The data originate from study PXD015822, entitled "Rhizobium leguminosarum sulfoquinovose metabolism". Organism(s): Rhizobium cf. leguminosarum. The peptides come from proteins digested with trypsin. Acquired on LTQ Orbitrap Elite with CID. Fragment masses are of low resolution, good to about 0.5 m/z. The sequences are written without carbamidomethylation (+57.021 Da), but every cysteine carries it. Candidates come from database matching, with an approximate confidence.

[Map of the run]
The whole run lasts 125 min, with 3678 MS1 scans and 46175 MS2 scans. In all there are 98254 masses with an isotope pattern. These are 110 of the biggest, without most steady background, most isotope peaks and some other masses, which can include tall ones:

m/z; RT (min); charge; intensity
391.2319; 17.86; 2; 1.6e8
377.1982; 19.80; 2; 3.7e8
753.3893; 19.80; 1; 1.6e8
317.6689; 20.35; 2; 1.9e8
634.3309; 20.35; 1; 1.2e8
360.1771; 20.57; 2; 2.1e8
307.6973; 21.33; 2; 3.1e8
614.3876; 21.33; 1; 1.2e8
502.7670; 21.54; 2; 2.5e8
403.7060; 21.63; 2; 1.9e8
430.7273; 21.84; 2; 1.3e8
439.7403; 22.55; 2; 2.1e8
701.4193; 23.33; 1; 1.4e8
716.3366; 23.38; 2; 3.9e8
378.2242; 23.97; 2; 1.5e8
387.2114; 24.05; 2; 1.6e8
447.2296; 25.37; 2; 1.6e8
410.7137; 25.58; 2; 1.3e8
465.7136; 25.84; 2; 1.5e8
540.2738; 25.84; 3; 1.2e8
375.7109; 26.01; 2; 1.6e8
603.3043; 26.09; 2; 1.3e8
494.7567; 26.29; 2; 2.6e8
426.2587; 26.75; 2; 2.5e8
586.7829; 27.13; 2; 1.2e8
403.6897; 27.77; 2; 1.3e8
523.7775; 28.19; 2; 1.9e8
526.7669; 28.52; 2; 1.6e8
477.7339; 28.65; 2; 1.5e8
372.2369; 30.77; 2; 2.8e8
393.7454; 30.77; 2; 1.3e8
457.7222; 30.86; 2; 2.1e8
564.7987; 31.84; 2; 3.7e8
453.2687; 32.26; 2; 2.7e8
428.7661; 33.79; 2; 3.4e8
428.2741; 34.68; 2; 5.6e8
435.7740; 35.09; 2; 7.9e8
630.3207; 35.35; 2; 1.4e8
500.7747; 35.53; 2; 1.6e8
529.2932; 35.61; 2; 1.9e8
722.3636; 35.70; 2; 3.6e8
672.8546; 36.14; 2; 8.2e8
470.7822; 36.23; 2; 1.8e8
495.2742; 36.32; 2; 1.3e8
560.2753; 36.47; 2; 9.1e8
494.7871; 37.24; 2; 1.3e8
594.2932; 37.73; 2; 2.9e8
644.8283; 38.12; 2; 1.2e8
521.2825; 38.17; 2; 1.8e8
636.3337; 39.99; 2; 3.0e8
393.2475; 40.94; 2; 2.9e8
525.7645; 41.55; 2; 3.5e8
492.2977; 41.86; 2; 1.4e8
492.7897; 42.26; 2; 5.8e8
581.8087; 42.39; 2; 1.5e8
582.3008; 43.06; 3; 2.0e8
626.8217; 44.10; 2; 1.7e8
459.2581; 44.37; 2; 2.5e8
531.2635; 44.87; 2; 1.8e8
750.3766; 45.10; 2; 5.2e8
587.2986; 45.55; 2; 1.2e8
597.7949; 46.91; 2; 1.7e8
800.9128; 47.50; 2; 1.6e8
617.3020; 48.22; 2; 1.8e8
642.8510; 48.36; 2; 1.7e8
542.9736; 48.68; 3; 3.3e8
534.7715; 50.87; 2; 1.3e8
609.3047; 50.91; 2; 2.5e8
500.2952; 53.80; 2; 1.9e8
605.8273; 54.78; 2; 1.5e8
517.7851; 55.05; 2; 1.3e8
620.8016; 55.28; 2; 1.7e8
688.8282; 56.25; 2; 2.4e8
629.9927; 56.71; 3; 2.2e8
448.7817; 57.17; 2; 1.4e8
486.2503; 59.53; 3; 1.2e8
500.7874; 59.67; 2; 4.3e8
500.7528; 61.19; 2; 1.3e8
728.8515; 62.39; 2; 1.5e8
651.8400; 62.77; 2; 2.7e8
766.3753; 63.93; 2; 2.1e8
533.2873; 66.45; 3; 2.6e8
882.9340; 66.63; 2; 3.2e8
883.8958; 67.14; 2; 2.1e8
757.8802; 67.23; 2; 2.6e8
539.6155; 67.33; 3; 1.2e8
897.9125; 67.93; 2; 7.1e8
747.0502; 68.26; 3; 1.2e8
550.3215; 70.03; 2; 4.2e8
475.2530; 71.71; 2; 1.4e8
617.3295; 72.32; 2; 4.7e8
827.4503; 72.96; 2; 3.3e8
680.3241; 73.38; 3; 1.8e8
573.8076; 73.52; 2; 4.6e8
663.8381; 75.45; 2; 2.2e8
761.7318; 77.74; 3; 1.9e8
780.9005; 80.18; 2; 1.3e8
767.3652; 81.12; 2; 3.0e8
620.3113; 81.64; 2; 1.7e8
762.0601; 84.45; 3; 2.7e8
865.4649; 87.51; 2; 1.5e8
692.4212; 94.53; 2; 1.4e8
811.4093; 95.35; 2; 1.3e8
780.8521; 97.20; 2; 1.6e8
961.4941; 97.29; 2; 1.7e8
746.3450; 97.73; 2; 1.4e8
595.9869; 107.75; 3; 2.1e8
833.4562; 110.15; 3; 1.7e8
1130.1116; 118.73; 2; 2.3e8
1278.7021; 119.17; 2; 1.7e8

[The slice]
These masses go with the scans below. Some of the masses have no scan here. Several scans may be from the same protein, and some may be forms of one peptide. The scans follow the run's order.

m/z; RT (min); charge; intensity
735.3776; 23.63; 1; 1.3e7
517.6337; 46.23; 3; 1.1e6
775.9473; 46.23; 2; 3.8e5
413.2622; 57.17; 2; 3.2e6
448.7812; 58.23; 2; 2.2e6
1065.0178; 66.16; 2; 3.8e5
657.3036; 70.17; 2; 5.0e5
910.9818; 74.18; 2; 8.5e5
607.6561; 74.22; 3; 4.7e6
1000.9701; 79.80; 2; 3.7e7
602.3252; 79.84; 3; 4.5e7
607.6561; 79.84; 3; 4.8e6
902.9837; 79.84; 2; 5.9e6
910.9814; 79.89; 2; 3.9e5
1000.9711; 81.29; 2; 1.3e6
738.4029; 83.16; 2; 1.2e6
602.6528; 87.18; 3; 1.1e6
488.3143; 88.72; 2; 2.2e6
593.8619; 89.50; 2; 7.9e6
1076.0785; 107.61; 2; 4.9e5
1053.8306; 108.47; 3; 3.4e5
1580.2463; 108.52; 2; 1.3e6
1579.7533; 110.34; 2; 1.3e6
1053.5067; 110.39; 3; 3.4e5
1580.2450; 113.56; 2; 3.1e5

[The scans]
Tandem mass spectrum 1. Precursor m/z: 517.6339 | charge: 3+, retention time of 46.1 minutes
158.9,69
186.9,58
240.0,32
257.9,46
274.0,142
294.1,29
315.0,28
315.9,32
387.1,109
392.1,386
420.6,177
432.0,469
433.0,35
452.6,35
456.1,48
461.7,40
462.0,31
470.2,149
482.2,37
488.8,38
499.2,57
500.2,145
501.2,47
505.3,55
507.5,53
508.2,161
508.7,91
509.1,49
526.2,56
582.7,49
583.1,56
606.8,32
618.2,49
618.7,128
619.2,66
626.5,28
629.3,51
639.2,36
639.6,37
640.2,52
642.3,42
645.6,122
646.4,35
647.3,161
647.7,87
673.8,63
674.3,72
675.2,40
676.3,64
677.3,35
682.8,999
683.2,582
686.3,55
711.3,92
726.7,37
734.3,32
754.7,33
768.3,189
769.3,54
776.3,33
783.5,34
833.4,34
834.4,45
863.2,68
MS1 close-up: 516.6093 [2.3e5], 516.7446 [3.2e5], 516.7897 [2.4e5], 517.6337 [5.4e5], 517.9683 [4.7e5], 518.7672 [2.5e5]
Fragment ions:
  186.9 b(2)+
  274.0 y(2)+
  315.9 b(3)+
  387.1 y(3)+
  392.1 y(7)++
  420.6 y(8)++
  456.1 y(9)++
  461.7 b(10)++
  482.2 y(4)-H2O+
  500.2 y(4)+
  501.2 y(4)+ iso1
  526.2 b(11)++
  582.7 b(12)++
  618.7 y(12)++
  629.3 y(5)+
  639.2 b(13)++
  640.2 b(6)+
  682.8 y(13)++
  686.3 y(6)+
  711.3 b(7)+
  768.3 b(8)+
  769.3 b(8)+ iso1
  783.5 y(7)+
Possible peptides:
#1 SVEKPVAGPGELLVR: firm
Source protein: Iditol 2-dehydrogenase (ELI03_01440, A0A4Q8Y4X8, Rhizobium leguminosarum)

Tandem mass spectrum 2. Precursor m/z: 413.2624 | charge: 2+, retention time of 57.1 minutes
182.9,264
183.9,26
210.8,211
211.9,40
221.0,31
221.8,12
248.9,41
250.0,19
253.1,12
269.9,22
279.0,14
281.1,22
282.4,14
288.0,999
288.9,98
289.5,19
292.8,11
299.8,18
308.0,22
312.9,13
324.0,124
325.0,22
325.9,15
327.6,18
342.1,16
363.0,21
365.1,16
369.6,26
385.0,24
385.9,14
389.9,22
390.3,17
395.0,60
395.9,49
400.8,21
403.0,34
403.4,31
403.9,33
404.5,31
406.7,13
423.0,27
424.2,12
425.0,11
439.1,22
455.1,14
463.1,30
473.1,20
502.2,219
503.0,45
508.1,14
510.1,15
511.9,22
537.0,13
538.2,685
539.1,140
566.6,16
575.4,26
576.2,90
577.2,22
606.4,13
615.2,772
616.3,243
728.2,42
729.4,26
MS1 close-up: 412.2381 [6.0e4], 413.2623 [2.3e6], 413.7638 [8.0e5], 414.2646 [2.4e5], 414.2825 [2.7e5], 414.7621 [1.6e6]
Fragment ions:
  182.9 a(2)+
  210.8 b(2)+
  288.0 y(2)+
  308.0 y(5)++
  324.0 b(3)+
  385.0 y(3)-H2O+
  403.0 y(3)+
  423.0 b(4)+
  502.2 y(4)+
  538.2 b(5)+
  539.1 b(5)+ iso1
  615.2 y(5)+
  616.3 y(5)+ iso1
  728.2 y(6)+
  729.4 y(6)+ iso1
Possible peptides:
#1 PILVDLR: good
Source protein: UDP-glucose 6-dehydrogenase (B5P46_27795, A0A4Q1TJW3, Rhizobium leguminosarum)

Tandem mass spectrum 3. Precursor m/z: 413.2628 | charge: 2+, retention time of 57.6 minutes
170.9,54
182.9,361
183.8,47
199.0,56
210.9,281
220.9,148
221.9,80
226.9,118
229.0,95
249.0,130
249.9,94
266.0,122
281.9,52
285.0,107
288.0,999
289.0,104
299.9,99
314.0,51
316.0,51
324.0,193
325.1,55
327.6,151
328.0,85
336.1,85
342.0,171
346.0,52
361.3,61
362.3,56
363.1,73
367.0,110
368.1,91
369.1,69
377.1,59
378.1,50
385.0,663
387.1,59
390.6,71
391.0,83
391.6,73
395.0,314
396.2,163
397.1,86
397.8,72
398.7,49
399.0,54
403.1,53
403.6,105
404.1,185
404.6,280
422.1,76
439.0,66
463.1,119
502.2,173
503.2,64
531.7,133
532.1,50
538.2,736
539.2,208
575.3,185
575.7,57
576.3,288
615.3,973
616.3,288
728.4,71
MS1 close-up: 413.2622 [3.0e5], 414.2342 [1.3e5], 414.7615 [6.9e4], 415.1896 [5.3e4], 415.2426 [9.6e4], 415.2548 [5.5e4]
Same precursor as scan 2. Recurring here: scan 2's b(2)+, b(3)+, b(5)+, y(2)+, y(3)+, y(4)+, y(5)+ and y(6)+.
Fragment ions:
  182.9 a(2)+
  210.9 b(2)+
  288.0 y(2)+
  324.0 b(3)+
  403.1 y(3)+
  404.1 parent-H2O++
  502.2 y(4)+
  503.2 y(4)+ iso1
  538.2 b(5)+
  539.2 b(5)+ iso1
  615.3 y(5)+
  616.3 y(5)+ iso1
  728.4 y(6)+
Possible peptides:
#1 PILVDLR: good
Source protein: UDP-glucose 6-dehydrogenase (B5P46_27795, A0A4Q1TJW3, Rhizobium leguminosarum)

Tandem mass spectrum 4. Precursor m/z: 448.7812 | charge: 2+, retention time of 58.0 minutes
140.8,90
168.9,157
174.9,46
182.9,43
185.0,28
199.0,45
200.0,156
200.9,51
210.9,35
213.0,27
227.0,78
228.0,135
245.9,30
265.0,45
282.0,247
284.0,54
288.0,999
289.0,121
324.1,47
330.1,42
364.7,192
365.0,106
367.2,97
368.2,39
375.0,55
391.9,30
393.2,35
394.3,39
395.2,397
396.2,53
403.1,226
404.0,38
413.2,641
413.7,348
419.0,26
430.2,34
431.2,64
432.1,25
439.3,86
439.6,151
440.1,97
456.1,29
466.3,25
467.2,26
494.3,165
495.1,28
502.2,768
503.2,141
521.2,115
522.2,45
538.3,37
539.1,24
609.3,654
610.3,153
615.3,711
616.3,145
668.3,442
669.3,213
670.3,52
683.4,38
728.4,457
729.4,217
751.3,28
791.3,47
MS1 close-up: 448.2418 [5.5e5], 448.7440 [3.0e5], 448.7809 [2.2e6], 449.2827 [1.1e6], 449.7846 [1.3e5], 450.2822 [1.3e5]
Relative to scan 3, the neutral mass is about 71.04 Da heavier. Shared peaks include scan 3's y(2)+, y(3)+, y(4)+, y(5)+ and y(6)+. Moved by the same mass: that scan's b(2)+ to 282.0 (b(3)+ here), b(3)+ to 395.2 (b(4)+ here), b(5)+ to 609.3 (b(6)+ here).
Fragment ions:
  168.9 b(2)+
  174.9 y(1)+
  282.0 b(3)+
  288.0 y(2)+
  364.7 y(6)++
  367.2 a(4)+
  395.2 b(4)+
  396.2 b(4)+ iso1
  403.1 y(3)+
  404.0 y(3)+ iso1
  413.2 y(7)++
  439.6 parent-H2O++
  466.3 a(5)+
  494.3 b(5)+
  495.1 b(5)+ iso1
  502.2 y(4)+
  503.2 y(4)+ iso1
  609.3 b(6)+
  610.3 b(6)+ iso1
  615.3 y(5)+
  616.3 y(5)+ iso1
  728.4 y(6)+
  729.4 y(6)+ iso1
Possible peptides:
#1 APILVDLR: firm
Source protein: UDP-glucose 6-dehydrogenase (B5P46_27795, A0A4Q1TJW3, Rhizobium leguminosarum)

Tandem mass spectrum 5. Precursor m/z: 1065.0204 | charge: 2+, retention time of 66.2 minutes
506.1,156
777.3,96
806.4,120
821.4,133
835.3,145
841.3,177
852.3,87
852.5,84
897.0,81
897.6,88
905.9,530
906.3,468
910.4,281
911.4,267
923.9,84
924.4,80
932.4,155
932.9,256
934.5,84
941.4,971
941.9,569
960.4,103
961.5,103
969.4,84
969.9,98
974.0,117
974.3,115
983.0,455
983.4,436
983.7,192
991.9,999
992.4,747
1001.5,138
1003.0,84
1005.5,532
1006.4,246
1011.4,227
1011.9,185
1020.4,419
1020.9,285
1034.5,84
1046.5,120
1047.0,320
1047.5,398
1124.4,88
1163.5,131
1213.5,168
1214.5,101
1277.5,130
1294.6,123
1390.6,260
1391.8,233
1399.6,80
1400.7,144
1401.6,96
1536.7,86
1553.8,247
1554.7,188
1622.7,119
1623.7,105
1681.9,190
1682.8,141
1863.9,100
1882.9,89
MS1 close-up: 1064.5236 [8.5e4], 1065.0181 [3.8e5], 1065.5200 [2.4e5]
Fragment ions:
  835.3 b(7)+ or y(8)-NH3+
  852.3 y(8)+
  905.9 b(16)++
  941.4 b(17)++
  991.9 b(18)++ or y(19)-H2O++
  1005.5 b(9)+
  1006.4 b(9)+ iso1
  1020.4 b(19)++
  1124.4 y(11)+
  1163.5 b(11)+
  1277.5 b(12)+ or y(13)-NH3+
  1294.6 y(13)+
  1390.6 b(13)+
  1391.8 b(13)+ iso1
  1536.7 b(14)-NH3+
  1553.8 b(14)+
  1554.7 b(14)+ iso1
  1681.9 b(15)+
  1682.8 b(15)+ iso1
  1863.9 y(18)+
Possible peptides:
#1 KHGFTYTGIGTNLYQEATGA: firm
Source protein: UDP-glucose 6-dehydrogenase (B5P46_27795, A0A4Q1TJW3, Rhizobium leguminosarum)

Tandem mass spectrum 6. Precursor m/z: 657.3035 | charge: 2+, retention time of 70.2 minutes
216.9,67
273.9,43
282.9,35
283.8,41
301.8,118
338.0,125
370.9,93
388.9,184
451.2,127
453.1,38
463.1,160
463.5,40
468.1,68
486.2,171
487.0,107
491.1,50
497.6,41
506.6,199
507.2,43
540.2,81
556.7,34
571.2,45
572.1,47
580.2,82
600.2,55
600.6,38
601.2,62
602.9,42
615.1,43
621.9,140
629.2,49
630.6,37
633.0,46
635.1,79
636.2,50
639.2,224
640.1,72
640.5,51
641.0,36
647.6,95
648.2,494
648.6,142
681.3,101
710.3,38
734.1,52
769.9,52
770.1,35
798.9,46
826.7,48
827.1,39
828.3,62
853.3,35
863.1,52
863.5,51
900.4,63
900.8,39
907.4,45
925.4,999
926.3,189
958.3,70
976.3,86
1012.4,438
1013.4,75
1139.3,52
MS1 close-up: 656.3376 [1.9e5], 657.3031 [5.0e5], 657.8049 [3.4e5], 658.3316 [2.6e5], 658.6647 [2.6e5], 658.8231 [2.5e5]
Fragment ions:
  273.9 a(3)+
  301.8 b(3)+
  338.0 y(2)+
  370.9 b(4)-H2O+
  388.9 b(4)+
  451.2 y(3)+
  463.1 y(7)++
  468.1 b(5)-H2O+
  486.2 b(5)+
  506.6 y(8)++
  571.2 y(9)++
  580.2 y(4)+
  615.1 b(6)-H2O+
  633.0 b(6)+
  648.2 parent-H2O++
  681.3 y(5)+
  734.1 b(7)+
  828.3 y(6)+
  863.1 b(8)+
  907.4 y(7)-H2O+
  925.4 y(7)+
  926.3 y(7)+ iso1
  958.3 b(9)-H2O+
  976.3 b(9)+
  1012.4 y(8)+
  1013.4 y(8)+ iso1
  1139.3 b(10)+
Possible peptides:
#1 DGESPFTELYR: firm
Source protein: DNA polymerase III subunit epsilon (A4A59_08715, A0A154IPP8, Rhizobium leguminosarum)

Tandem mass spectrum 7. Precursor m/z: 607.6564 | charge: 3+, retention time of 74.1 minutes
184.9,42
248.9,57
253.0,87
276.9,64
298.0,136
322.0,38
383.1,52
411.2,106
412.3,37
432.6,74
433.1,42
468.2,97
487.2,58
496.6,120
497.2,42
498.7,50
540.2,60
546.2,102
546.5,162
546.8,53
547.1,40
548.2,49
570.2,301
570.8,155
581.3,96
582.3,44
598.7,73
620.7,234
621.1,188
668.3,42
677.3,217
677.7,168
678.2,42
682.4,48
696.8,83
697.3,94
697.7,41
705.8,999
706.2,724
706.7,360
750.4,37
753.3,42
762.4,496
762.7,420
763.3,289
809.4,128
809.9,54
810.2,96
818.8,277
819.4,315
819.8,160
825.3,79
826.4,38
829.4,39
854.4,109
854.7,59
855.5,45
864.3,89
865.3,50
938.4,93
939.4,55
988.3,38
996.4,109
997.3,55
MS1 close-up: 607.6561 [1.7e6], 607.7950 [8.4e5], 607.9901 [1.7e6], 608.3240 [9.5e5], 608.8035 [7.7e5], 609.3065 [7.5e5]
Fragment ions:
  184.9 b(2)+
  298.0 b(3)+
  322.0 y(2)+
  411.2 b(4)+
  412.3 b(4)+ iso1
  468.2 b(5)+
  496.6 y(8)++
  546.5 y(14)+++
  570.2 y(9)++ or y(15)+++
  581.3 b(6)+
  582.3 b(6)+ iso1
  620.7 y(10)++
  677.3 y(11)++
  682.4 b(7)+
  696.8 y(12)-H2O++
  705.8 y(12)++
  762.4 y(13)++
  819.4 y(14)++
  829.4 b(8)+
  854.4 y(15)++
  864.3 y(7)+
  865.3 y(7)+ iso1
Possible peptides:
#1 IAILGLTFKPNTDDM[+15.9949]R: firm
Source protein: UDP-glucose 6-dehydrogenase (B5P46_27795, A0A4Q1TJW3, Rhizobium leguminosarum)

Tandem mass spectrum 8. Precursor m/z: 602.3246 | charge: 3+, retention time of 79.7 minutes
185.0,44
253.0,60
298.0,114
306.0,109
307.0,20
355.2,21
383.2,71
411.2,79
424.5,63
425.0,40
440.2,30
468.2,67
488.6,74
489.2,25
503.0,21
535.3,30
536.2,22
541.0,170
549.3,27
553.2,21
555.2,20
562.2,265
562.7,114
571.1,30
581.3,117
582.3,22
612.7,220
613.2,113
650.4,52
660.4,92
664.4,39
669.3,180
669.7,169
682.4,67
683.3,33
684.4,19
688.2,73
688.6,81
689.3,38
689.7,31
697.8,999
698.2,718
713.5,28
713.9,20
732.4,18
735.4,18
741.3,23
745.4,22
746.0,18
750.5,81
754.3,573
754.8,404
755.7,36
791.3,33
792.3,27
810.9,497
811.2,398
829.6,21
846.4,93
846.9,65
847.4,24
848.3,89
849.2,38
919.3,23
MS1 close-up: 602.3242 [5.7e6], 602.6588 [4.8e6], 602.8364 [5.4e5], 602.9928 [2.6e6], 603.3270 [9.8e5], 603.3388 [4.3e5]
Relative to scan 7, the neutral mass is about 16.00 Da lighter. Shared peaks include scan 7's b(2)+, b(3)+, b(4)+, b(5)+, b(6)+, b(7)+ and b(8)+. Moved by the same mass, divided by the ion's charge: scan 7's y(2)+ to 306.0, y(7)+ to 848.3, y(8)++ to 488.6, y(10)++ to 612.7, y(11)++ to 669.3.
Fragment ions:
  185.0 b(2)+
  298.0 b(3)+
  306.0 y(2)+
  411.2 b(4)+
  424.5 y(7)++
  468.2 b(5)+
  488.6 y(8)++
  541.0 y(14)+++
  562.2 y(9)++
  581.3 b(6)+
  582.3 b(6)+ iso1
  612.7 y(10)++
  660.4 y(11)-H2O++
  664.4 b(7)-H2O+
  669.3 y(11)++
  682.4 b(7)+
  683.3 b(7)+ iso1
  697.8 y(12)++
  750.5 b(14)++
  754.3 y(13)++
  810.9 y(14)++
  829.6 b(8)+
  846.4 y(15)++
  848.3 y(7)+
  849.2 y(7)+ iso1
Possible peptides:
#1 IAILGLTFKPNTDDMR: firm
Source protein: UDP-glucose 6-dehydrogenase (B5P46_27795, A0A4Q1TJW3, Rhizobium leguminosarum)

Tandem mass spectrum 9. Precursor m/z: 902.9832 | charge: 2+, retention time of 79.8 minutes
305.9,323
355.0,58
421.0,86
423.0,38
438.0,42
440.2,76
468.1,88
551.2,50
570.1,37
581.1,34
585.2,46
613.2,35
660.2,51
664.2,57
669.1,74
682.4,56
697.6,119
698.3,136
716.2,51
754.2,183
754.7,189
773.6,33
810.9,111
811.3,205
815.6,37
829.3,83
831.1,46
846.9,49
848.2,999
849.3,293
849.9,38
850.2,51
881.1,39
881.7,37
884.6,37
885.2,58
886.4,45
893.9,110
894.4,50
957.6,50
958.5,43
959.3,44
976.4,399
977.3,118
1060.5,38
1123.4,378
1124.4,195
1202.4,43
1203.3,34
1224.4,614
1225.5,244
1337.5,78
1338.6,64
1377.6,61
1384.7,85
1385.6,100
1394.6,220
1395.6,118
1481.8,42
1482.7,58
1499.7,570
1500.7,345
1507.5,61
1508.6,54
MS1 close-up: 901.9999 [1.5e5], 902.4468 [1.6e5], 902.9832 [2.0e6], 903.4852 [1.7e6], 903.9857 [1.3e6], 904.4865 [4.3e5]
The same neutral mass as scan 8, in a different charge state and at about the same time. Shared peaks include scan 8's b(6)+, b(7)+, b(8)+, y(2)+, y(7)+, y(12)++, y(13)++ and y(14)++.
Fragment ions:
  305.9 y(2)+
  421.0 y(3)+
  440.2 a(5)+
  468.1 b(5)+
  581.1 b(6)+
  664.2 b(7)-H2O+
  682.4 b(7)+
  698.3 y(12)++
  754.7 y(13)++
  810.9 y(14)++
  829.3 b(8)+
  831.1 y(7)-NH3+
  848.2 y(7)+
  849.3 y(7)+ iso1
  893.9 parent-H2O++
  957.6 b(9)+
  959.3 y(8)-NH3+
  976.4 y(8)+
  977.3 y(8)+ iso1
  1123.4 y(9)+
  1124.4 y(9)+ iso1
  1224.4 y(10)+
  1225.5 y(10)+ iso1
  1337.5 y(11)+
  1338.6 y(11)+ iso1
  1377.6 y(12)-NH3+
  1384.7 b(13)+
  1394.6 y(12)+
  1395.6 y(12)+ iso1
  1481.8 b(14)-H2O+
  1482.7 b(14)-NH3+
  1499.7 b(14)+
  1500.7 b(14)+ iso1
  1507.5 y(13)+
  1508.6 y(13)+ iso1
Possible peptides:
#1 IAILGLTFKPNTDDMR: firm
Source protein: UDP-glucose 6-dehydrogenase (B5P46_27795, A0A4Q1TJW3, Rhizobium leguminosarum)

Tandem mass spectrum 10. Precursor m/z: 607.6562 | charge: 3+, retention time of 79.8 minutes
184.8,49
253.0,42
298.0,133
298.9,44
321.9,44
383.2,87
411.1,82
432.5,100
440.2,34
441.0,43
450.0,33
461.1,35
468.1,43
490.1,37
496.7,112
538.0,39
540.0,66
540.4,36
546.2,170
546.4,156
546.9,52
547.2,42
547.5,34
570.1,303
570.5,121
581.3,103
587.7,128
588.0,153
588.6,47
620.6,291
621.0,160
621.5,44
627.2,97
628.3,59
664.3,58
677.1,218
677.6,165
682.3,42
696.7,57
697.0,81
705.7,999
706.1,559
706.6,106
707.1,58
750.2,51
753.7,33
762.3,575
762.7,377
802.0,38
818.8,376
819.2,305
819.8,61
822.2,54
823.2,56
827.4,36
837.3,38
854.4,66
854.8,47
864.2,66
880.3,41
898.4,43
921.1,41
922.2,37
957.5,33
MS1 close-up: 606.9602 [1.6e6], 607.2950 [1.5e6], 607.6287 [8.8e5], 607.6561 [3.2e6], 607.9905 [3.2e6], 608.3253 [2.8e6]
The same precursor as scan 7, but 6 min later. Recurring here: that scan's y(7)+, y(8)++, y(10)++, y(11)++, y(12)++, y(13)++, y(14)+++ and y(15)++.
Fragment ions:
  298.0 b(3)+
  321.9 y(2)+
  383.2 a(4)+
  411.1 b(4)+
  432.5 y(7)++
  468.1 b(5)+
  496.7 y(8)++
  546.2 y(14)+++
  570.5 y(9)++
  581.3 b(6)+
  620.6 y(10)++
  664.3 b(7)-H2O+
  677.1 y(11)++
  682.3 b(7)+
  705.7 y(12)++
  762.3 y(13)++
  818.8 y(14)++
  854.4 y(15)++
  864.2 y(7)+
  957.5 b(9)+
Possible peptides:
#1 IAILGLTFKPNTDDM[+15.9949]R: firm
Source protein: UDP-glucose 6-dehydrogenase (B5P46_27795, A0A4Q1TJW3, Rhizobium leguminosarum)

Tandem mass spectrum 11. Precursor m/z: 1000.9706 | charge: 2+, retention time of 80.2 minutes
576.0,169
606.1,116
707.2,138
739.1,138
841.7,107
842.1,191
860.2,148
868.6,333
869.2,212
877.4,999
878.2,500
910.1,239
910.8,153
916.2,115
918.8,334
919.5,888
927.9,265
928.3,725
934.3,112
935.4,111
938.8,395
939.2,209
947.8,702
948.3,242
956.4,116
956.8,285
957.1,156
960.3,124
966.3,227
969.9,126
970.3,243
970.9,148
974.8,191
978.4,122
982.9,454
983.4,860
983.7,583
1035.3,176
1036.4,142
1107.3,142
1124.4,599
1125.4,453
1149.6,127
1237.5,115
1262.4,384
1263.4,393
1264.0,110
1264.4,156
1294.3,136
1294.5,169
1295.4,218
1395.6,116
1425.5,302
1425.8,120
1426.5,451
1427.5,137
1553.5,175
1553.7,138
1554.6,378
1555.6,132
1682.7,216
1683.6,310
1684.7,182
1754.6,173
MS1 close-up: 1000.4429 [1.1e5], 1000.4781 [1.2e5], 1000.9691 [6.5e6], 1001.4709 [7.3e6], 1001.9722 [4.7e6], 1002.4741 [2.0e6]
Compared with scan 5, the neutral mass is about 128.10 Da lighter. The peaks in common include that scan's y(11)+ and y(13)+. Shifted by that mass: that scan's b(9)+ to 877.4 (b(8)+ here), b(11)+ to 1035.3 (b(10)+ here), b(13)+ to 1262.4 (b(12)+ here), b(14)+ to 1425.5 (b(13)+ here), b(15)+ to 1553.5 (b(14)+ here).
Fragment ions:
  576.0 y(6)+
  606.1 b(5)+
  707.2 b(6)+
  739.1 y(7)+
  877.4 b(8)+
  916.2 b(9)-H2O+
  927.9 b(17)++
  934.3 b(9)+
  956.4 b(18)++
  966.3 y(9)+
  1035.3 b(10)+
  1036.4 b(10)+ iso1
  1107.3 y(11)-NH3+
  1124.4 y(11)+
  1125.4 y(11)+ iso1
  1149.6 b(11)+
  1237.5 y(12)+
  1262.4 b(12)+
  1294.5 y(13)+
  1395.6 y(14)+
  1425.5 b(13)+
  1553.5 b(14)+
  1682.7 b(15)+
Possible peptides:
#1 HGFTYTGIGTNLYQEATGA: firm
Source protein: UDP-glucose 6-dehydrogenase (B5P46_27795, A0A4Q1TJW3, Rhizobium leguminosarum)

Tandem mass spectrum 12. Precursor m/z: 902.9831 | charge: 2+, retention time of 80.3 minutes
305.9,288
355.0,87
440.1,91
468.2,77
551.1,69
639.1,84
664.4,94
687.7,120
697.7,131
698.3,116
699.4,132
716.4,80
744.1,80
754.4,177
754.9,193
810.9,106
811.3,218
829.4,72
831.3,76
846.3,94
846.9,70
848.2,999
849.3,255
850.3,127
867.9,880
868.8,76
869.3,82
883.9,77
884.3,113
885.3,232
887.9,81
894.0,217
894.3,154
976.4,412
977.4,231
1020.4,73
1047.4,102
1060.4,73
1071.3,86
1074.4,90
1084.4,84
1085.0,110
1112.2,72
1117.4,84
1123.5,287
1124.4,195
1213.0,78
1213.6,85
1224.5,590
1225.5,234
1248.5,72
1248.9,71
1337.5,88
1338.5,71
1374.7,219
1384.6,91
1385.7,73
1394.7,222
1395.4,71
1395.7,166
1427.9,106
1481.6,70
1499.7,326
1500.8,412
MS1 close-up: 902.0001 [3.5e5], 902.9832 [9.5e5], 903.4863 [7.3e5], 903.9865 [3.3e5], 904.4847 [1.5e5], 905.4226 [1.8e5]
Same precursor as scan 9. The peaks in common include that scan's y(7)+, y(8)+, y(9)+, y(10)+, y(11)+, y(12)+, y(13)++ and y(14)++.
Fragment ions:
  305.9 y(2)+
  468.2 b(5)+
  664.4 b(7)-H2O+
  697.7 y(12)++
  754.4 y(13)++
  810.9 y(14)++
  829.4 b(8)+
  831.3 y(7)-NH3+
  846.3 y(15)++
  848.2 y(7)+
  849.3 y(7)+ iso1
  894.0 parent-H2O++
  976.4 y(8)+
  977.4 y(8)+ iso1
  1123.5 y(9)+
  1124.4 y(9)+ iso1
  1224.5 y(10)+
  1225.5 y(10)+ iso1
  1337.5 y(11)+
  1338.5 y(11)+ iso1
  1384.6 b(13)+
  1385.7 b(13)+ iso1
  1394.7 y(12)+
  1499.7 b(14)+
Possible peptides:
#1 IAILGLTFKPNTDDMR: firm
Source protein: UDP-glucose 6-dehydrogenase (B5P46_27795, A0A4Q1TJW3, Rhizobium leguminosarum)

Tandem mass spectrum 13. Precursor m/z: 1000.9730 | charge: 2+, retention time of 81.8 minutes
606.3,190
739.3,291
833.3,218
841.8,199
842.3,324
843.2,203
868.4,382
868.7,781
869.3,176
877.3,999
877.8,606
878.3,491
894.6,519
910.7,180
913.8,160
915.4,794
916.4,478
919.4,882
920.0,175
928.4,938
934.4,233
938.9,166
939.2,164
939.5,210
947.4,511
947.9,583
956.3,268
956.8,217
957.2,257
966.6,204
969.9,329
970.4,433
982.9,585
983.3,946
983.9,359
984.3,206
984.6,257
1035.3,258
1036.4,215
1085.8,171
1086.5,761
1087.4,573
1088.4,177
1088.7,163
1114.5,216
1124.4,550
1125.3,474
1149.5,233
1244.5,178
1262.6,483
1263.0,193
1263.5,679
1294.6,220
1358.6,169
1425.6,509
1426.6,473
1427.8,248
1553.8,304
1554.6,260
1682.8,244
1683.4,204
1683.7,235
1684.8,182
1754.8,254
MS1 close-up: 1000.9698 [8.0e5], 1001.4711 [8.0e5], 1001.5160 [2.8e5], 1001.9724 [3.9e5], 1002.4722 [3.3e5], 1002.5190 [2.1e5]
Same precursor as scan 11, but 2 min later. Shared peaks include scan 11's b(11)+, b(12)+, b(13)+, b(14)+, b(15)+, y(7)+, y(11)+ and y(13)+.
Fragment ions:
  606.3 b(5)+
  739.3 y(7)+
  841.8 b(15)++
  877.3 b(8)+
  934.4 b(9)+
  1035.3 b(10)+
  1036.4 b(10)+ iso1
  1124.4 y(11)+
  1125.3 y(11)+ iso1
  1149.5 b(11)+
  1244.5 b(12)-H2O+
  1262.6 b(12)+
  1294.6 y(13)+
  1425.6 b(13)+
  1426.6 b(13)+ iso1
  1553.8 b(14)+
  1554.6 b(14)+ iso1
  1682.8 b(15)+
Possible peptides:
#1 HGFTYTGIGTNLYQEATGA: firm
Source protein: UDP-glucose 6-dehydrogenase (B5P46_27795, A0A4Q1TJW3, Rhizobium leguminosarum)

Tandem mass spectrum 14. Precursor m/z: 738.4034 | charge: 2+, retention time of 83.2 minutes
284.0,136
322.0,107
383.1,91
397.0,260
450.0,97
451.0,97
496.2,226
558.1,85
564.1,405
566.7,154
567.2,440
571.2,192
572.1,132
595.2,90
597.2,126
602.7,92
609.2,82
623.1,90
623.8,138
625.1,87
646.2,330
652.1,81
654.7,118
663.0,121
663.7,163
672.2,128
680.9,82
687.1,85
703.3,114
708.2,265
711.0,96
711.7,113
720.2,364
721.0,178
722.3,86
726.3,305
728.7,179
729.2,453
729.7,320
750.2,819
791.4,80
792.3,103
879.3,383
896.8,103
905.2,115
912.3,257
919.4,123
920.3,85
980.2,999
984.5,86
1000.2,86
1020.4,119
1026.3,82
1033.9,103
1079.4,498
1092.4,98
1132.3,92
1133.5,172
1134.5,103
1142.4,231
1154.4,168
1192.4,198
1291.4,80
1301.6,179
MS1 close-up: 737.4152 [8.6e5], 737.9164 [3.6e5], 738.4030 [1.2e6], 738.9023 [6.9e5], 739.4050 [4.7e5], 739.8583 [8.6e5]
Fragment ions:
  284.0 b(3)+
  322.0 y(2)+
  397.0 b(4)+
  450.0 y(3)+
  496.2 b(5)+
  564.1 y(4)+
  597.2 b(6)+
  646.2 y(10)++
  708.2 b(7)-H2O+
  726.3 b(7)+
  729.2 parent-H2O++
  750.2 y(5)+
  879.3 y(6)+
  912.3 b(8)+
  980.2 y(7)+
  1026.3 b(9)+
  1079.4 y(8)+
  1154.4 b(10)+
  1192.4 y(9)+
  1291.4 y(10)+
  1301.6 b(11)+
Possible peptides:
#1 ALVIVTEWNQFR: tentative
#2 AIVIVTEWNQFR: tentative
Mass alone cannot separate the I and L versions.
Source protein: UDP-glucose 6-dehydrogenase (B5P46_27795, A0A4Q1TJW3, Rhizobium leguminosarum)

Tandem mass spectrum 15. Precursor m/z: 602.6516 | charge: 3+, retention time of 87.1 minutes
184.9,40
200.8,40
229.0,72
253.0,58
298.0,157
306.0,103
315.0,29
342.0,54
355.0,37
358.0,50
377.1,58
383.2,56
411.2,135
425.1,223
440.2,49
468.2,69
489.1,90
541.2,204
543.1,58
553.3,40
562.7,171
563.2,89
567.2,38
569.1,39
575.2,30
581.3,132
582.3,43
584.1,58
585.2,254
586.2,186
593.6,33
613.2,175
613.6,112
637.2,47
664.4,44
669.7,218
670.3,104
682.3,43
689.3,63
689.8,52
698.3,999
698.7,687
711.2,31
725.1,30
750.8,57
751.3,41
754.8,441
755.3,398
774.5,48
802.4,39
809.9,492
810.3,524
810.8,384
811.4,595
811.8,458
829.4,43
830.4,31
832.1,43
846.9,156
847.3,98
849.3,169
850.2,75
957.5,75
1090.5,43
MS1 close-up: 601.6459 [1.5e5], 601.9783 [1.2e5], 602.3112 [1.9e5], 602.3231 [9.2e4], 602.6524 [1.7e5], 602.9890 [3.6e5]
Compared with scan 8, this peptide measures about 0.98 Da heavier. The peaks in common include scan 8's b(8)+, b(14)++, y(2)+, y(10)++, y(11)++, y(12)++, y(13)++ and y(14)+++.
Fragment ions:
  184.9 b(2)+
  298.0 b(3)+
  306.0 y(2)+
  383.2 a(4)+
  411.2 b(4)+
  425.1 y(7)++
  440.2 a(5)+
  468.2 b(5)+
  489.1 y(8)++
  541.2 y(14)+++
  553.3 a(6)+
  562.7 y(9)++
  581.3 b(6)+
  582.3 b(6)+ iso1
  585.2 b(11)++
  613.2 y(10)++
  637.2 y(5)+
  664.4 b(7)-H2O+
  669.7 y(11)++
  682.3 b(7)+
  689.3 y(12)-H2O++
  698.3 y(12)++
  750.8 b(14)++
  754.8 y(13)++
  811.4 y(14)++
  829.4 b(8)+
  846.9 y(15)++
  849.3 y(7)+
  850.2 y(7)+ iso1
  957.5 b(9)+
Possible peptides:
#1 IAILGLTFKPN[+0.9840]TDDMR: good
Source protein: UDP-glucose 6-dehydrogenase (B5P46_27795, A0A4Q1TJW3, Rhizobium leguminosarum)

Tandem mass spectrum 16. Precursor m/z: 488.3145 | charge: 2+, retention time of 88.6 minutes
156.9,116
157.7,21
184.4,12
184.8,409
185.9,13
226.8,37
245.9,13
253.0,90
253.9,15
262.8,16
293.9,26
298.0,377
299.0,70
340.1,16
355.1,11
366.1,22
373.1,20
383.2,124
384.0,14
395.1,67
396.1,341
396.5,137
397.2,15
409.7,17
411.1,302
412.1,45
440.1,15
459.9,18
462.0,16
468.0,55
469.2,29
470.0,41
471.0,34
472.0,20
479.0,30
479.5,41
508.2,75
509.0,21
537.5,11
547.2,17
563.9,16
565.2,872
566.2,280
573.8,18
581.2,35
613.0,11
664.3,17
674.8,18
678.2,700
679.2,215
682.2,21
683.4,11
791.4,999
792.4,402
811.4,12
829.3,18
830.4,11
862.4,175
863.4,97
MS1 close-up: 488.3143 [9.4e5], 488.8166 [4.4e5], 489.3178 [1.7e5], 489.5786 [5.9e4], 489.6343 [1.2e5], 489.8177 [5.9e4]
Relative to scan 12, this peptide measures about 829.34 Da lighter. The peaks in common include that scan's b(5)+. Moved by the same mass, divided by the ion's charge: scan 12's y(9)+ to 293.9 (y(2)+ here), y(10)+ to 395.1 (y(3)+ here), y(11)+ to 508.2 (y(4)+ here), y(12)+ to 565.2 (y(5)+ here), y(14)++ to 396.1 (y(7)++ here).
Fragment ions:
  156.9 a(2)+
  184.8 b(2)+
  293.9 y(2)+
  298.0 b(3)+
  383.2 a(4)+
  395.1 y(3)+
  396.1 y(7)++
  411.1 b(4)+
  412.1 b(4)+ iso1
  468.0 b(5)+
  508.2 y(4)+
  509.0 y(4)+ iso1
  565.2 y(5)+
  566.2 y(5)+ iso1
  581.2 b(6)+
  678.2 y(6)+
  679.2 y(6)+ iso1
  682.2 b(7)+
  683.4 b(7)+ iso1
  791.4 y(7)+
  792.4 y(7)+ iso1
  862.4 y(8)+
  863.4 y(8)+ iso1
Possible peptides:
#1 IAILGLTFK: firm
Source protein: UDP-glucose 6-dehydrogenase (B5P46_27795, A0A4Q1TJW3, Rhizobium leguminosarum)

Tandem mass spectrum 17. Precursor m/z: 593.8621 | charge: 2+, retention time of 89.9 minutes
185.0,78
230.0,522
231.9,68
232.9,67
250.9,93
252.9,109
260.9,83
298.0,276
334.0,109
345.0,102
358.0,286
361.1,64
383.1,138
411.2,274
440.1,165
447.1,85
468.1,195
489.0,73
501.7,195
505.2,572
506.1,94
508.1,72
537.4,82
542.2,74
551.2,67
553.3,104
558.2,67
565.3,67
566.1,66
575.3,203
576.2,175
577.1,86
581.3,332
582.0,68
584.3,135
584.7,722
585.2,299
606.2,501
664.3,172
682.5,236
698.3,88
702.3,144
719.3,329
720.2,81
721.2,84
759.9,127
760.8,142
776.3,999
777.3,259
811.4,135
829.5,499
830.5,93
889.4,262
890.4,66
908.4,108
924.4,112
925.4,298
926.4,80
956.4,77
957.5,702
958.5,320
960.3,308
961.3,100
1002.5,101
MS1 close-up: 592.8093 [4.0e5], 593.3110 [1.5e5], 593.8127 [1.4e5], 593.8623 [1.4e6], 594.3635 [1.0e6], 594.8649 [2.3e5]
Relative to scan 16, the neutral mass is about 211.10 Da heavier. The peaks in common include scan 16's b(2)+, b(3)+, b(4)+, b(5)+, b(6)+ and b(7)+. Moved by the same mass: scan 16's y(2)+ to 505.2 (y(4)+ here), y(3)+ to 606.2 (y(5)+ here), y(4)+ to 719.3 (y(6)+ here), y(5)+ to 776.3 (y(7)+ here), y(6)+ to 889.4 (y(8)+ here).
Fragment ions:
  185.0 b(2)+
  230.0 y(2)+
  298.0 b(3)+
  358.0 y(3)+
  411.2 b(4)+
  468.1 b(5)+
  501.7 y(9)++
  505.2 y(4)+
  506.1 y(4)+ iso1
  537.4 y(10)++
  553.3 a(6)+
  581.3 b(6)+
  584.7 parent-H2O++
  606.2 y(5)+
  664.3 b(7)-H2O+
  682.5 b(7)+
  702.3 y(6)-NH3+
  719.3 y(6)+
  720.2 y(6)+ iso1
  776.3 y(7)+
  777.3 y(7)+ iso1
  811.4 b(8)-H2O+
  829.5 b(8)+
  830.5 b(8)+ iso1
  889.4 y(8)+
  890.4 y(8)+ iso1
  957.5 b(9)+
  958.5 b(9)+ iso1
  1002.5 y(9)+
Possible peptides:
#1 IAILGLTFKPN: firm
Source protein: UDP-glucose 6-dehydrogenase (B5P46_27795, A0A4Q1TJW3, Rhizobium leguminosarum)

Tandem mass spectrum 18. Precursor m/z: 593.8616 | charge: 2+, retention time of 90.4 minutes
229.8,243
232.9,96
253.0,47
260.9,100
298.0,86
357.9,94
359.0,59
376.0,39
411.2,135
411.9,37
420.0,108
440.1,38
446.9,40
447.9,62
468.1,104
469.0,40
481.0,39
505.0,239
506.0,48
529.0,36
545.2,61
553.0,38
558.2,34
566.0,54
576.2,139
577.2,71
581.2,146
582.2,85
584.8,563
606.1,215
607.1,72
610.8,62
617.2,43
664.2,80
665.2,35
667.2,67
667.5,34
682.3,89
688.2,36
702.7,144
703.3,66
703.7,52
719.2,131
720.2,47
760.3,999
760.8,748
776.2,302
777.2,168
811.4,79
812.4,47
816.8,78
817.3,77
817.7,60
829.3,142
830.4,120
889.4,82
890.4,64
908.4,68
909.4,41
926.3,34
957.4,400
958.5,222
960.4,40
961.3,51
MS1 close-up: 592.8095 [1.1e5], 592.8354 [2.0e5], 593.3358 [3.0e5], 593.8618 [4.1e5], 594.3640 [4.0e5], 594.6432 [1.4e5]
The same precursor as scan 17. Recurring here: scan 17's b(9)+, y(2)+, y(3)+, y(4)+, y(5)+, y(6)+, y(7)+ and y(8)+.
Fragment ions:
  229.8 y(2)+
  298.0 b(3)+
  357.9 y(3)+
  411.2 b(4)+
  440.1 a(5)+
  468.1 b(5)+
  469.0 b(5)+ iso1
  505.0 y(4)+
  506.0 y(4)+ iso1
  581.2 b(6)+
  584.8 parent-H2O++
  606.1 y(5)+
  607.1 y(5)+ iso1
  664.2 b(7)-H2O+
  665.2 b(7)-H2O+ iso1
  682.3 b(7)+
  719.2 y(6)+
  720.2 y(6)+ iso1
  776.2 y(7)+
  777.2 y(7)+ iso1
  811.4 b(8)-H2O+
  812.4 b(8)-H2O+ iso1
  829.3 b(8)+
  889.4 y(8)+
  957.4 b(9)+
  958.5 b(9)+ iso1
Possible peptides:
#1 IAILGLTFKPN: firm
Source protein: UDP-glucose 6-dehydrogenase (B5P46_27795, A0A4Q1TJW3, Rhizobium leguminosarum)

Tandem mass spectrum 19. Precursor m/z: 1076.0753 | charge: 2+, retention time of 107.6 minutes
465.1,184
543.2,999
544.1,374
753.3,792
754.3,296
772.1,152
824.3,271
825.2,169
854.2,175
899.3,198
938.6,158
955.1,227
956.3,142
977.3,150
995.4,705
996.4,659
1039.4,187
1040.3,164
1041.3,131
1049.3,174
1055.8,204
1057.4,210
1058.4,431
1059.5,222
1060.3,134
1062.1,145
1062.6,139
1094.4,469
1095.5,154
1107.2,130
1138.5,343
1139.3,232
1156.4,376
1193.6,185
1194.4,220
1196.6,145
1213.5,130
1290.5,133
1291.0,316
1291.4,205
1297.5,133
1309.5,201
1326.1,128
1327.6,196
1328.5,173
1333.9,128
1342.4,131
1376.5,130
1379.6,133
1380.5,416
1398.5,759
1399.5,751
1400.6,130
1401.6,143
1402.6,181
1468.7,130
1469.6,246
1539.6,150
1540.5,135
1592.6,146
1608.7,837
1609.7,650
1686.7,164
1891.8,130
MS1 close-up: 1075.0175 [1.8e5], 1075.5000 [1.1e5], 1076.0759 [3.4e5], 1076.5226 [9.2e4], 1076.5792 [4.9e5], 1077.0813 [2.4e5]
Fragment ions:
  543.2 y(5)+
  753.3 y(7)+
  772.1 b(7)+
  824.3 y(8)+
  995.4 y(10)+
  1039.4 b(10)-H2O+
  1057.4 b(10)+
  1094.4 y(11)+
  1095.5 y(11)+ iso1
  1138.5 b(11)-H2O+
  1156.4 b(11)+
  1193.6 y(12)+
  1213.5 b(12)+
  1290.5 y(13)-H2O+
  1309.5 b(13)-H2O+
  1327.6 b(13)+
  1328.5 b(13)+ iso1
  1379.6 y(14)+
  1380.5 b(14)-H2O+
  1398.5 b(14)+
  1399.5 b(14)+ iso1
  1608.7 b(16)+
  1609.7 b(16)+ iso1
  1891.8 b(19)+
Possible peptides:
#1 TISLEEVADVVGNAPLPGEIK: firm
Source protein: Iditol 2-dehydrogenase (ELI03_01440, A0A4Q8Y4X8, Rhizobium leguminosarum)

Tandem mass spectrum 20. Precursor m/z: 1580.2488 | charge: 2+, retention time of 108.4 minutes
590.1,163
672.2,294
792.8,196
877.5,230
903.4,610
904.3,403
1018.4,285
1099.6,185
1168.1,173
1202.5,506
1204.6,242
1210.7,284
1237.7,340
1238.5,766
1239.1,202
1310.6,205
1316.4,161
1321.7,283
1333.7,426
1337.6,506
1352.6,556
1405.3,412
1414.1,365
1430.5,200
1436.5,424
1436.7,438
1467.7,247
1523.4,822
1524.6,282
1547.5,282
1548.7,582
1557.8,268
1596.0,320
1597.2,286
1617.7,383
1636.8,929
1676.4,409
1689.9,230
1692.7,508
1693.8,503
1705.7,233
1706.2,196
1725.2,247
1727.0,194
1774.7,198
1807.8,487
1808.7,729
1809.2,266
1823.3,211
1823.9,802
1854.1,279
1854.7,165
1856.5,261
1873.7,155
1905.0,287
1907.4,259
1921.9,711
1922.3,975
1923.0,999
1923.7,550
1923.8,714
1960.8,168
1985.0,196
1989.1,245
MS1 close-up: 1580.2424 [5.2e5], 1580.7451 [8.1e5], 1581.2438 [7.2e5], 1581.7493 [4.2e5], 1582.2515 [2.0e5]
Fragment ions:
  877.5 b(9)-H2O+
  903.4 y(8)+
  904.3 y(8)+ iso1
  1018.4 y(9)+
  1237.7 b(12)+
  1238.5 y(11)+
  1337.6 y(12)+
  1352.6 b(13)+
  1436.7 y(13)+
  1467.7 b(14)+
  1596.0 b(16)+
  1692.7 y(16)+
  1693.8 y(16)+ iso1
  1705.7 b(17)-H2O+
  1807.8 y(17)+
  1905.0 b(19)-NH3+
  1921.9 b(19)+
  1923.0 y(18)+
Possible peptides:
#1 DSPAIAVIQTLQDN[+0.9840]GAQVVGYDPEGMENAR: good
Source protein: UDP-glucose 6-dehydrogenase (B5P46_27795, A0A4Q1TJW3, Rhizobium leguminosarum)

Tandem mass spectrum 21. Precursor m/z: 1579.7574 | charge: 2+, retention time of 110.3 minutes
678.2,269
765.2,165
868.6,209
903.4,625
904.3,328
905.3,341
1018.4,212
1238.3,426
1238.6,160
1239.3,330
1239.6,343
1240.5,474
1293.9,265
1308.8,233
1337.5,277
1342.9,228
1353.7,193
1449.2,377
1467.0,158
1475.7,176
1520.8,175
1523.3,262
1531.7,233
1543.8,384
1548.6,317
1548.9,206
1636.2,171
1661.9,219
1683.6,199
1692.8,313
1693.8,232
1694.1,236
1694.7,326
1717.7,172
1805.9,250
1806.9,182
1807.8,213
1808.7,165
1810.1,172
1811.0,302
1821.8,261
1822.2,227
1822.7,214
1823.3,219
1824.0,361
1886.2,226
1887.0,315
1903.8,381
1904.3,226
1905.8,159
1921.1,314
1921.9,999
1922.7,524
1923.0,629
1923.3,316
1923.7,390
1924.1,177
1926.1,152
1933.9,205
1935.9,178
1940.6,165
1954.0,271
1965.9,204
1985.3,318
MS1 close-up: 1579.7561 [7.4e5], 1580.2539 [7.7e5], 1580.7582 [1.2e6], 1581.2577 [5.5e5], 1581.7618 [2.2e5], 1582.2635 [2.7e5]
Compared with scan 20, this peptide measures about 0.98 Da lighter. The peaks in common include scan 20's y(8)+, y(9)+, y(11)+, y(12)+ and y(16)+.
Fragment ions:
  903.4 y(8)+
  904.3 y(8)+ iso1
  1018.4 y(9)+
  1238.3 y(11)+
  1337.5 y(12)+
  1467.0 b(14)+
  1692.8 y(16)+
  1693.8 y(16)+ iso1
  1821.8 b(18)+
  1921.1 b(19)+
  1921.9 y(18)+
  1922.7 y(18)+ iso1
Possible peptides:
#1 DSPAIAVIQTLQDNGAQVVGYDPEGMENAR: good
Source protein: UDP-glucose 6-dehydrogenase (B5P46_27795, A0A4Q1TJW3, Rhizobium leguminosarum)

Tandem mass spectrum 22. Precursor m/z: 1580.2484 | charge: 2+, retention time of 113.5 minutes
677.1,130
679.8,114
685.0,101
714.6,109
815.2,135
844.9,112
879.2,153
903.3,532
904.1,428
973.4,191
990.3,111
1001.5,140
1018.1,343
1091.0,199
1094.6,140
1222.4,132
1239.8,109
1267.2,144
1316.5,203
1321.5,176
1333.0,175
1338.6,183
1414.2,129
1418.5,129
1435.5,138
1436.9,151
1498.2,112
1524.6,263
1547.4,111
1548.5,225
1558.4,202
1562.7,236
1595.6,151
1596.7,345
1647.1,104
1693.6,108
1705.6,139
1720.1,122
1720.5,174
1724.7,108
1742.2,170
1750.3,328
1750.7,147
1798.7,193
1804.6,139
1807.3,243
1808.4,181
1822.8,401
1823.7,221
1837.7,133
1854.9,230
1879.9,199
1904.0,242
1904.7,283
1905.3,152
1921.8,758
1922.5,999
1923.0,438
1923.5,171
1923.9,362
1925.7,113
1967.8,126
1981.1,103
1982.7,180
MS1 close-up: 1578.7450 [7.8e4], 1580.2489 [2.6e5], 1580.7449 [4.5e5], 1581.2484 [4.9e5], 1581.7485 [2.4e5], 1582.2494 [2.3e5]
Fragment ions:
  677.1 y(6)+
  903.3 y(8)+
  1018.1 y(9)+
  1338.6 y(25)++
  1418.5 y(13)-H2O+
  1524.6 b(15)+
  1547.4 y(14)-NH3+
  1595.6 b(16)+
  1705.6 b(17)-H2O+
  1822.8 b(18)+
  1823.7 b(18)+ iso1
  1921.8 b(19)+
  1922.5 y(18)+
Possible peptides:
#1 DSPAIAVIQTLQDN[+0.9840]GAQVVGYDPEGMENAR: speculative
Source protein: UDP-glucose 6-dehydrogenase (B5P46_27795, A0A4Q1TJW3, Rhizobium leguminosarum), if the peptide is right

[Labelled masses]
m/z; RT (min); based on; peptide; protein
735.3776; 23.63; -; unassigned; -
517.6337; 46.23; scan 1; SVEKPVAGPGELLVR; Iditol 2-dehydrogenase (A0A4Q8Y4X8)
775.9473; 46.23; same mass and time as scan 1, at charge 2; SVEKPVAGPGELLVR; Iditol 2-dehydrogenase (A0A4Q8Y4X8)
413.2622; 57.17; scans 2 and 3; PILVDLR; UDP-glucose 6-dehydrogenase (A0A4Q1TJW3)
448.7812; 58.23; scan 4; APILVDLR; UDP-glucose 6-dehydrogenase (A0A4Q1TJW3)
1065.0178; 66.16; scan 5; KHGFTYTGIGTNLYQEATGA; UDP-glucose 6-dehydrogenase (A0A4Q1TJW3)
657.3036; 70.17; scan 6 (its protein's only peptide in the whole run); DGESPFTELYR; DNA polymerase III subunit epsilon (A0A154IPP8) (rests on one peptide)
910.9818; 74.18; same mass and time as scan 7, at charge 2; IAILGLTFKPNTDDM[+15.9949]R; UDP-glucose 6-dehydrogenase (A0A4Q1TJW3)
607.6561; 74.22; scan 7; IAILGLTFKPNTDDM[+15.9949]R; UDP-glucose 6-dehydrogenase (A0A4Q1TJW3)
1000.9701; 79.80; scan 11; HGFTYTGIGTNLYQEATGA; UDP-glucose 6-dehydrogenase (A0A4Q1TJW3)
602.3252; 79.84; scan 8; IAILGLTFKPNTDDMR; UDP-glucose 6-dehydrogenase (A0A4Q1TJW3)
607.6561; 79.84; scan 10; IAILGLTFKPNTDDM[+15.9949]R; UDP-glucose 6-dehydrogenase (A0A4Q1TJW3)
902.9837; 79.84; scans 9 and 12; IAILGLTFKPNTDDMR; UDP-glucose 6-dehydrogenase (A0A4Q1TJW3)
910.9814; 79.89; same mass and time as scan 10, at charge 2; IAILGLTFKPNTDDM[+15.9949]R; UDP-glucose 6-dehydrogenase (A0A4Q1TJW3)
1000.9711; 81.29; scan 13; HGFTYTGIGTNLYQEATGA; UDP-glucose 6-dehydrogenase (A0A4Q1TJW3)
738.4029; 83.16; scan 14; ALVIVTEWNQFR (I or L uncertain); UDP-glucose 6-dehydrogenase (A0A4Q1TJW3)
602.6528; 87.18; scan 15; IAILGLTFKPN[+0.9840]TDDMR; UDP-glucose 6-dehydrogenase (A0A4Q1TJW3)
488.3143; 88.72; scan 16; IAILGLTFK; UDP-glucose 6-dehydrogenase (A0A4Q1TJW3)
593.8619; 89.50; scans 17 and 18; IAILGLTFKPN; UDP-glucose 6-dehydrogenase (A0A4Q1TJW3)
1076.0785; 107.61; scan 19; TISLEEVADVVGNAPLPGEIK; Iditol 2-dehydrogenase (A0A4Q8Y4X8)
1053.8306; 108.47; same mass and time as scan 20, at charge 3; DSPAIAVIQTLQDN[+0.9840]GAQVVGYDPEGMENAR; UDP-glucose 6-dehydrogenase (A0A4Q1TJW3)
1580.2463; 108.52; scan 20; DSPAIAVIQTLQDN[+0.9840]GAQVVGYDPEGMENAR; UDP-glucose 6-dehydrogenase (A0A4Q1TJW3)
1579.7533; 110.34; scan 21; DSPAIAVIQTLQDNGAQVVGYDPEGMENAR; UDP-glucose 6-dehydrogenase (A0A4Q1TJW3)
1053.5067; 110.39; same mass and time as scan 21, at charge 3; DSPAIAVIQTLQDNGAQVVGYDPEGMENAR; UDP-glucose 6-dehydrogenase (A0A4Q1TJW3)
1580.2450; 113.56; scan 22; DSPAIAVIQTLQDN[+0.9840]GAQVVGYDPEGMENAR (only a guess); UDP-glucose 6-dehydrogenase (A0A4Q1TJW3), if the peptide is right

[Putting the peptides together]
- Scans 1 and 19: 2 peptides of Iditol 2-dehydrogenase (ELI03_01440, A0A4Q8Y4X8, Rhizobium leguminosarum). These scans cover residues 16-30 and 311-331 of its 336 residues.
- Scans 2, 3, 4, 5, 7, 8, 9, 10, 11, 12, 13, 14, 15, 16, 17, 18, 20 and 21: 9 peptides of UDP-glucose 6-dehydrogenase (B5P46_27795, A0A4Q1TJW3, Rhizobium leguminosarum). These scans cover residues 316-361, 382-393, 406-413 and 423-442 of its 442 residues. Scan 22 may belong here too.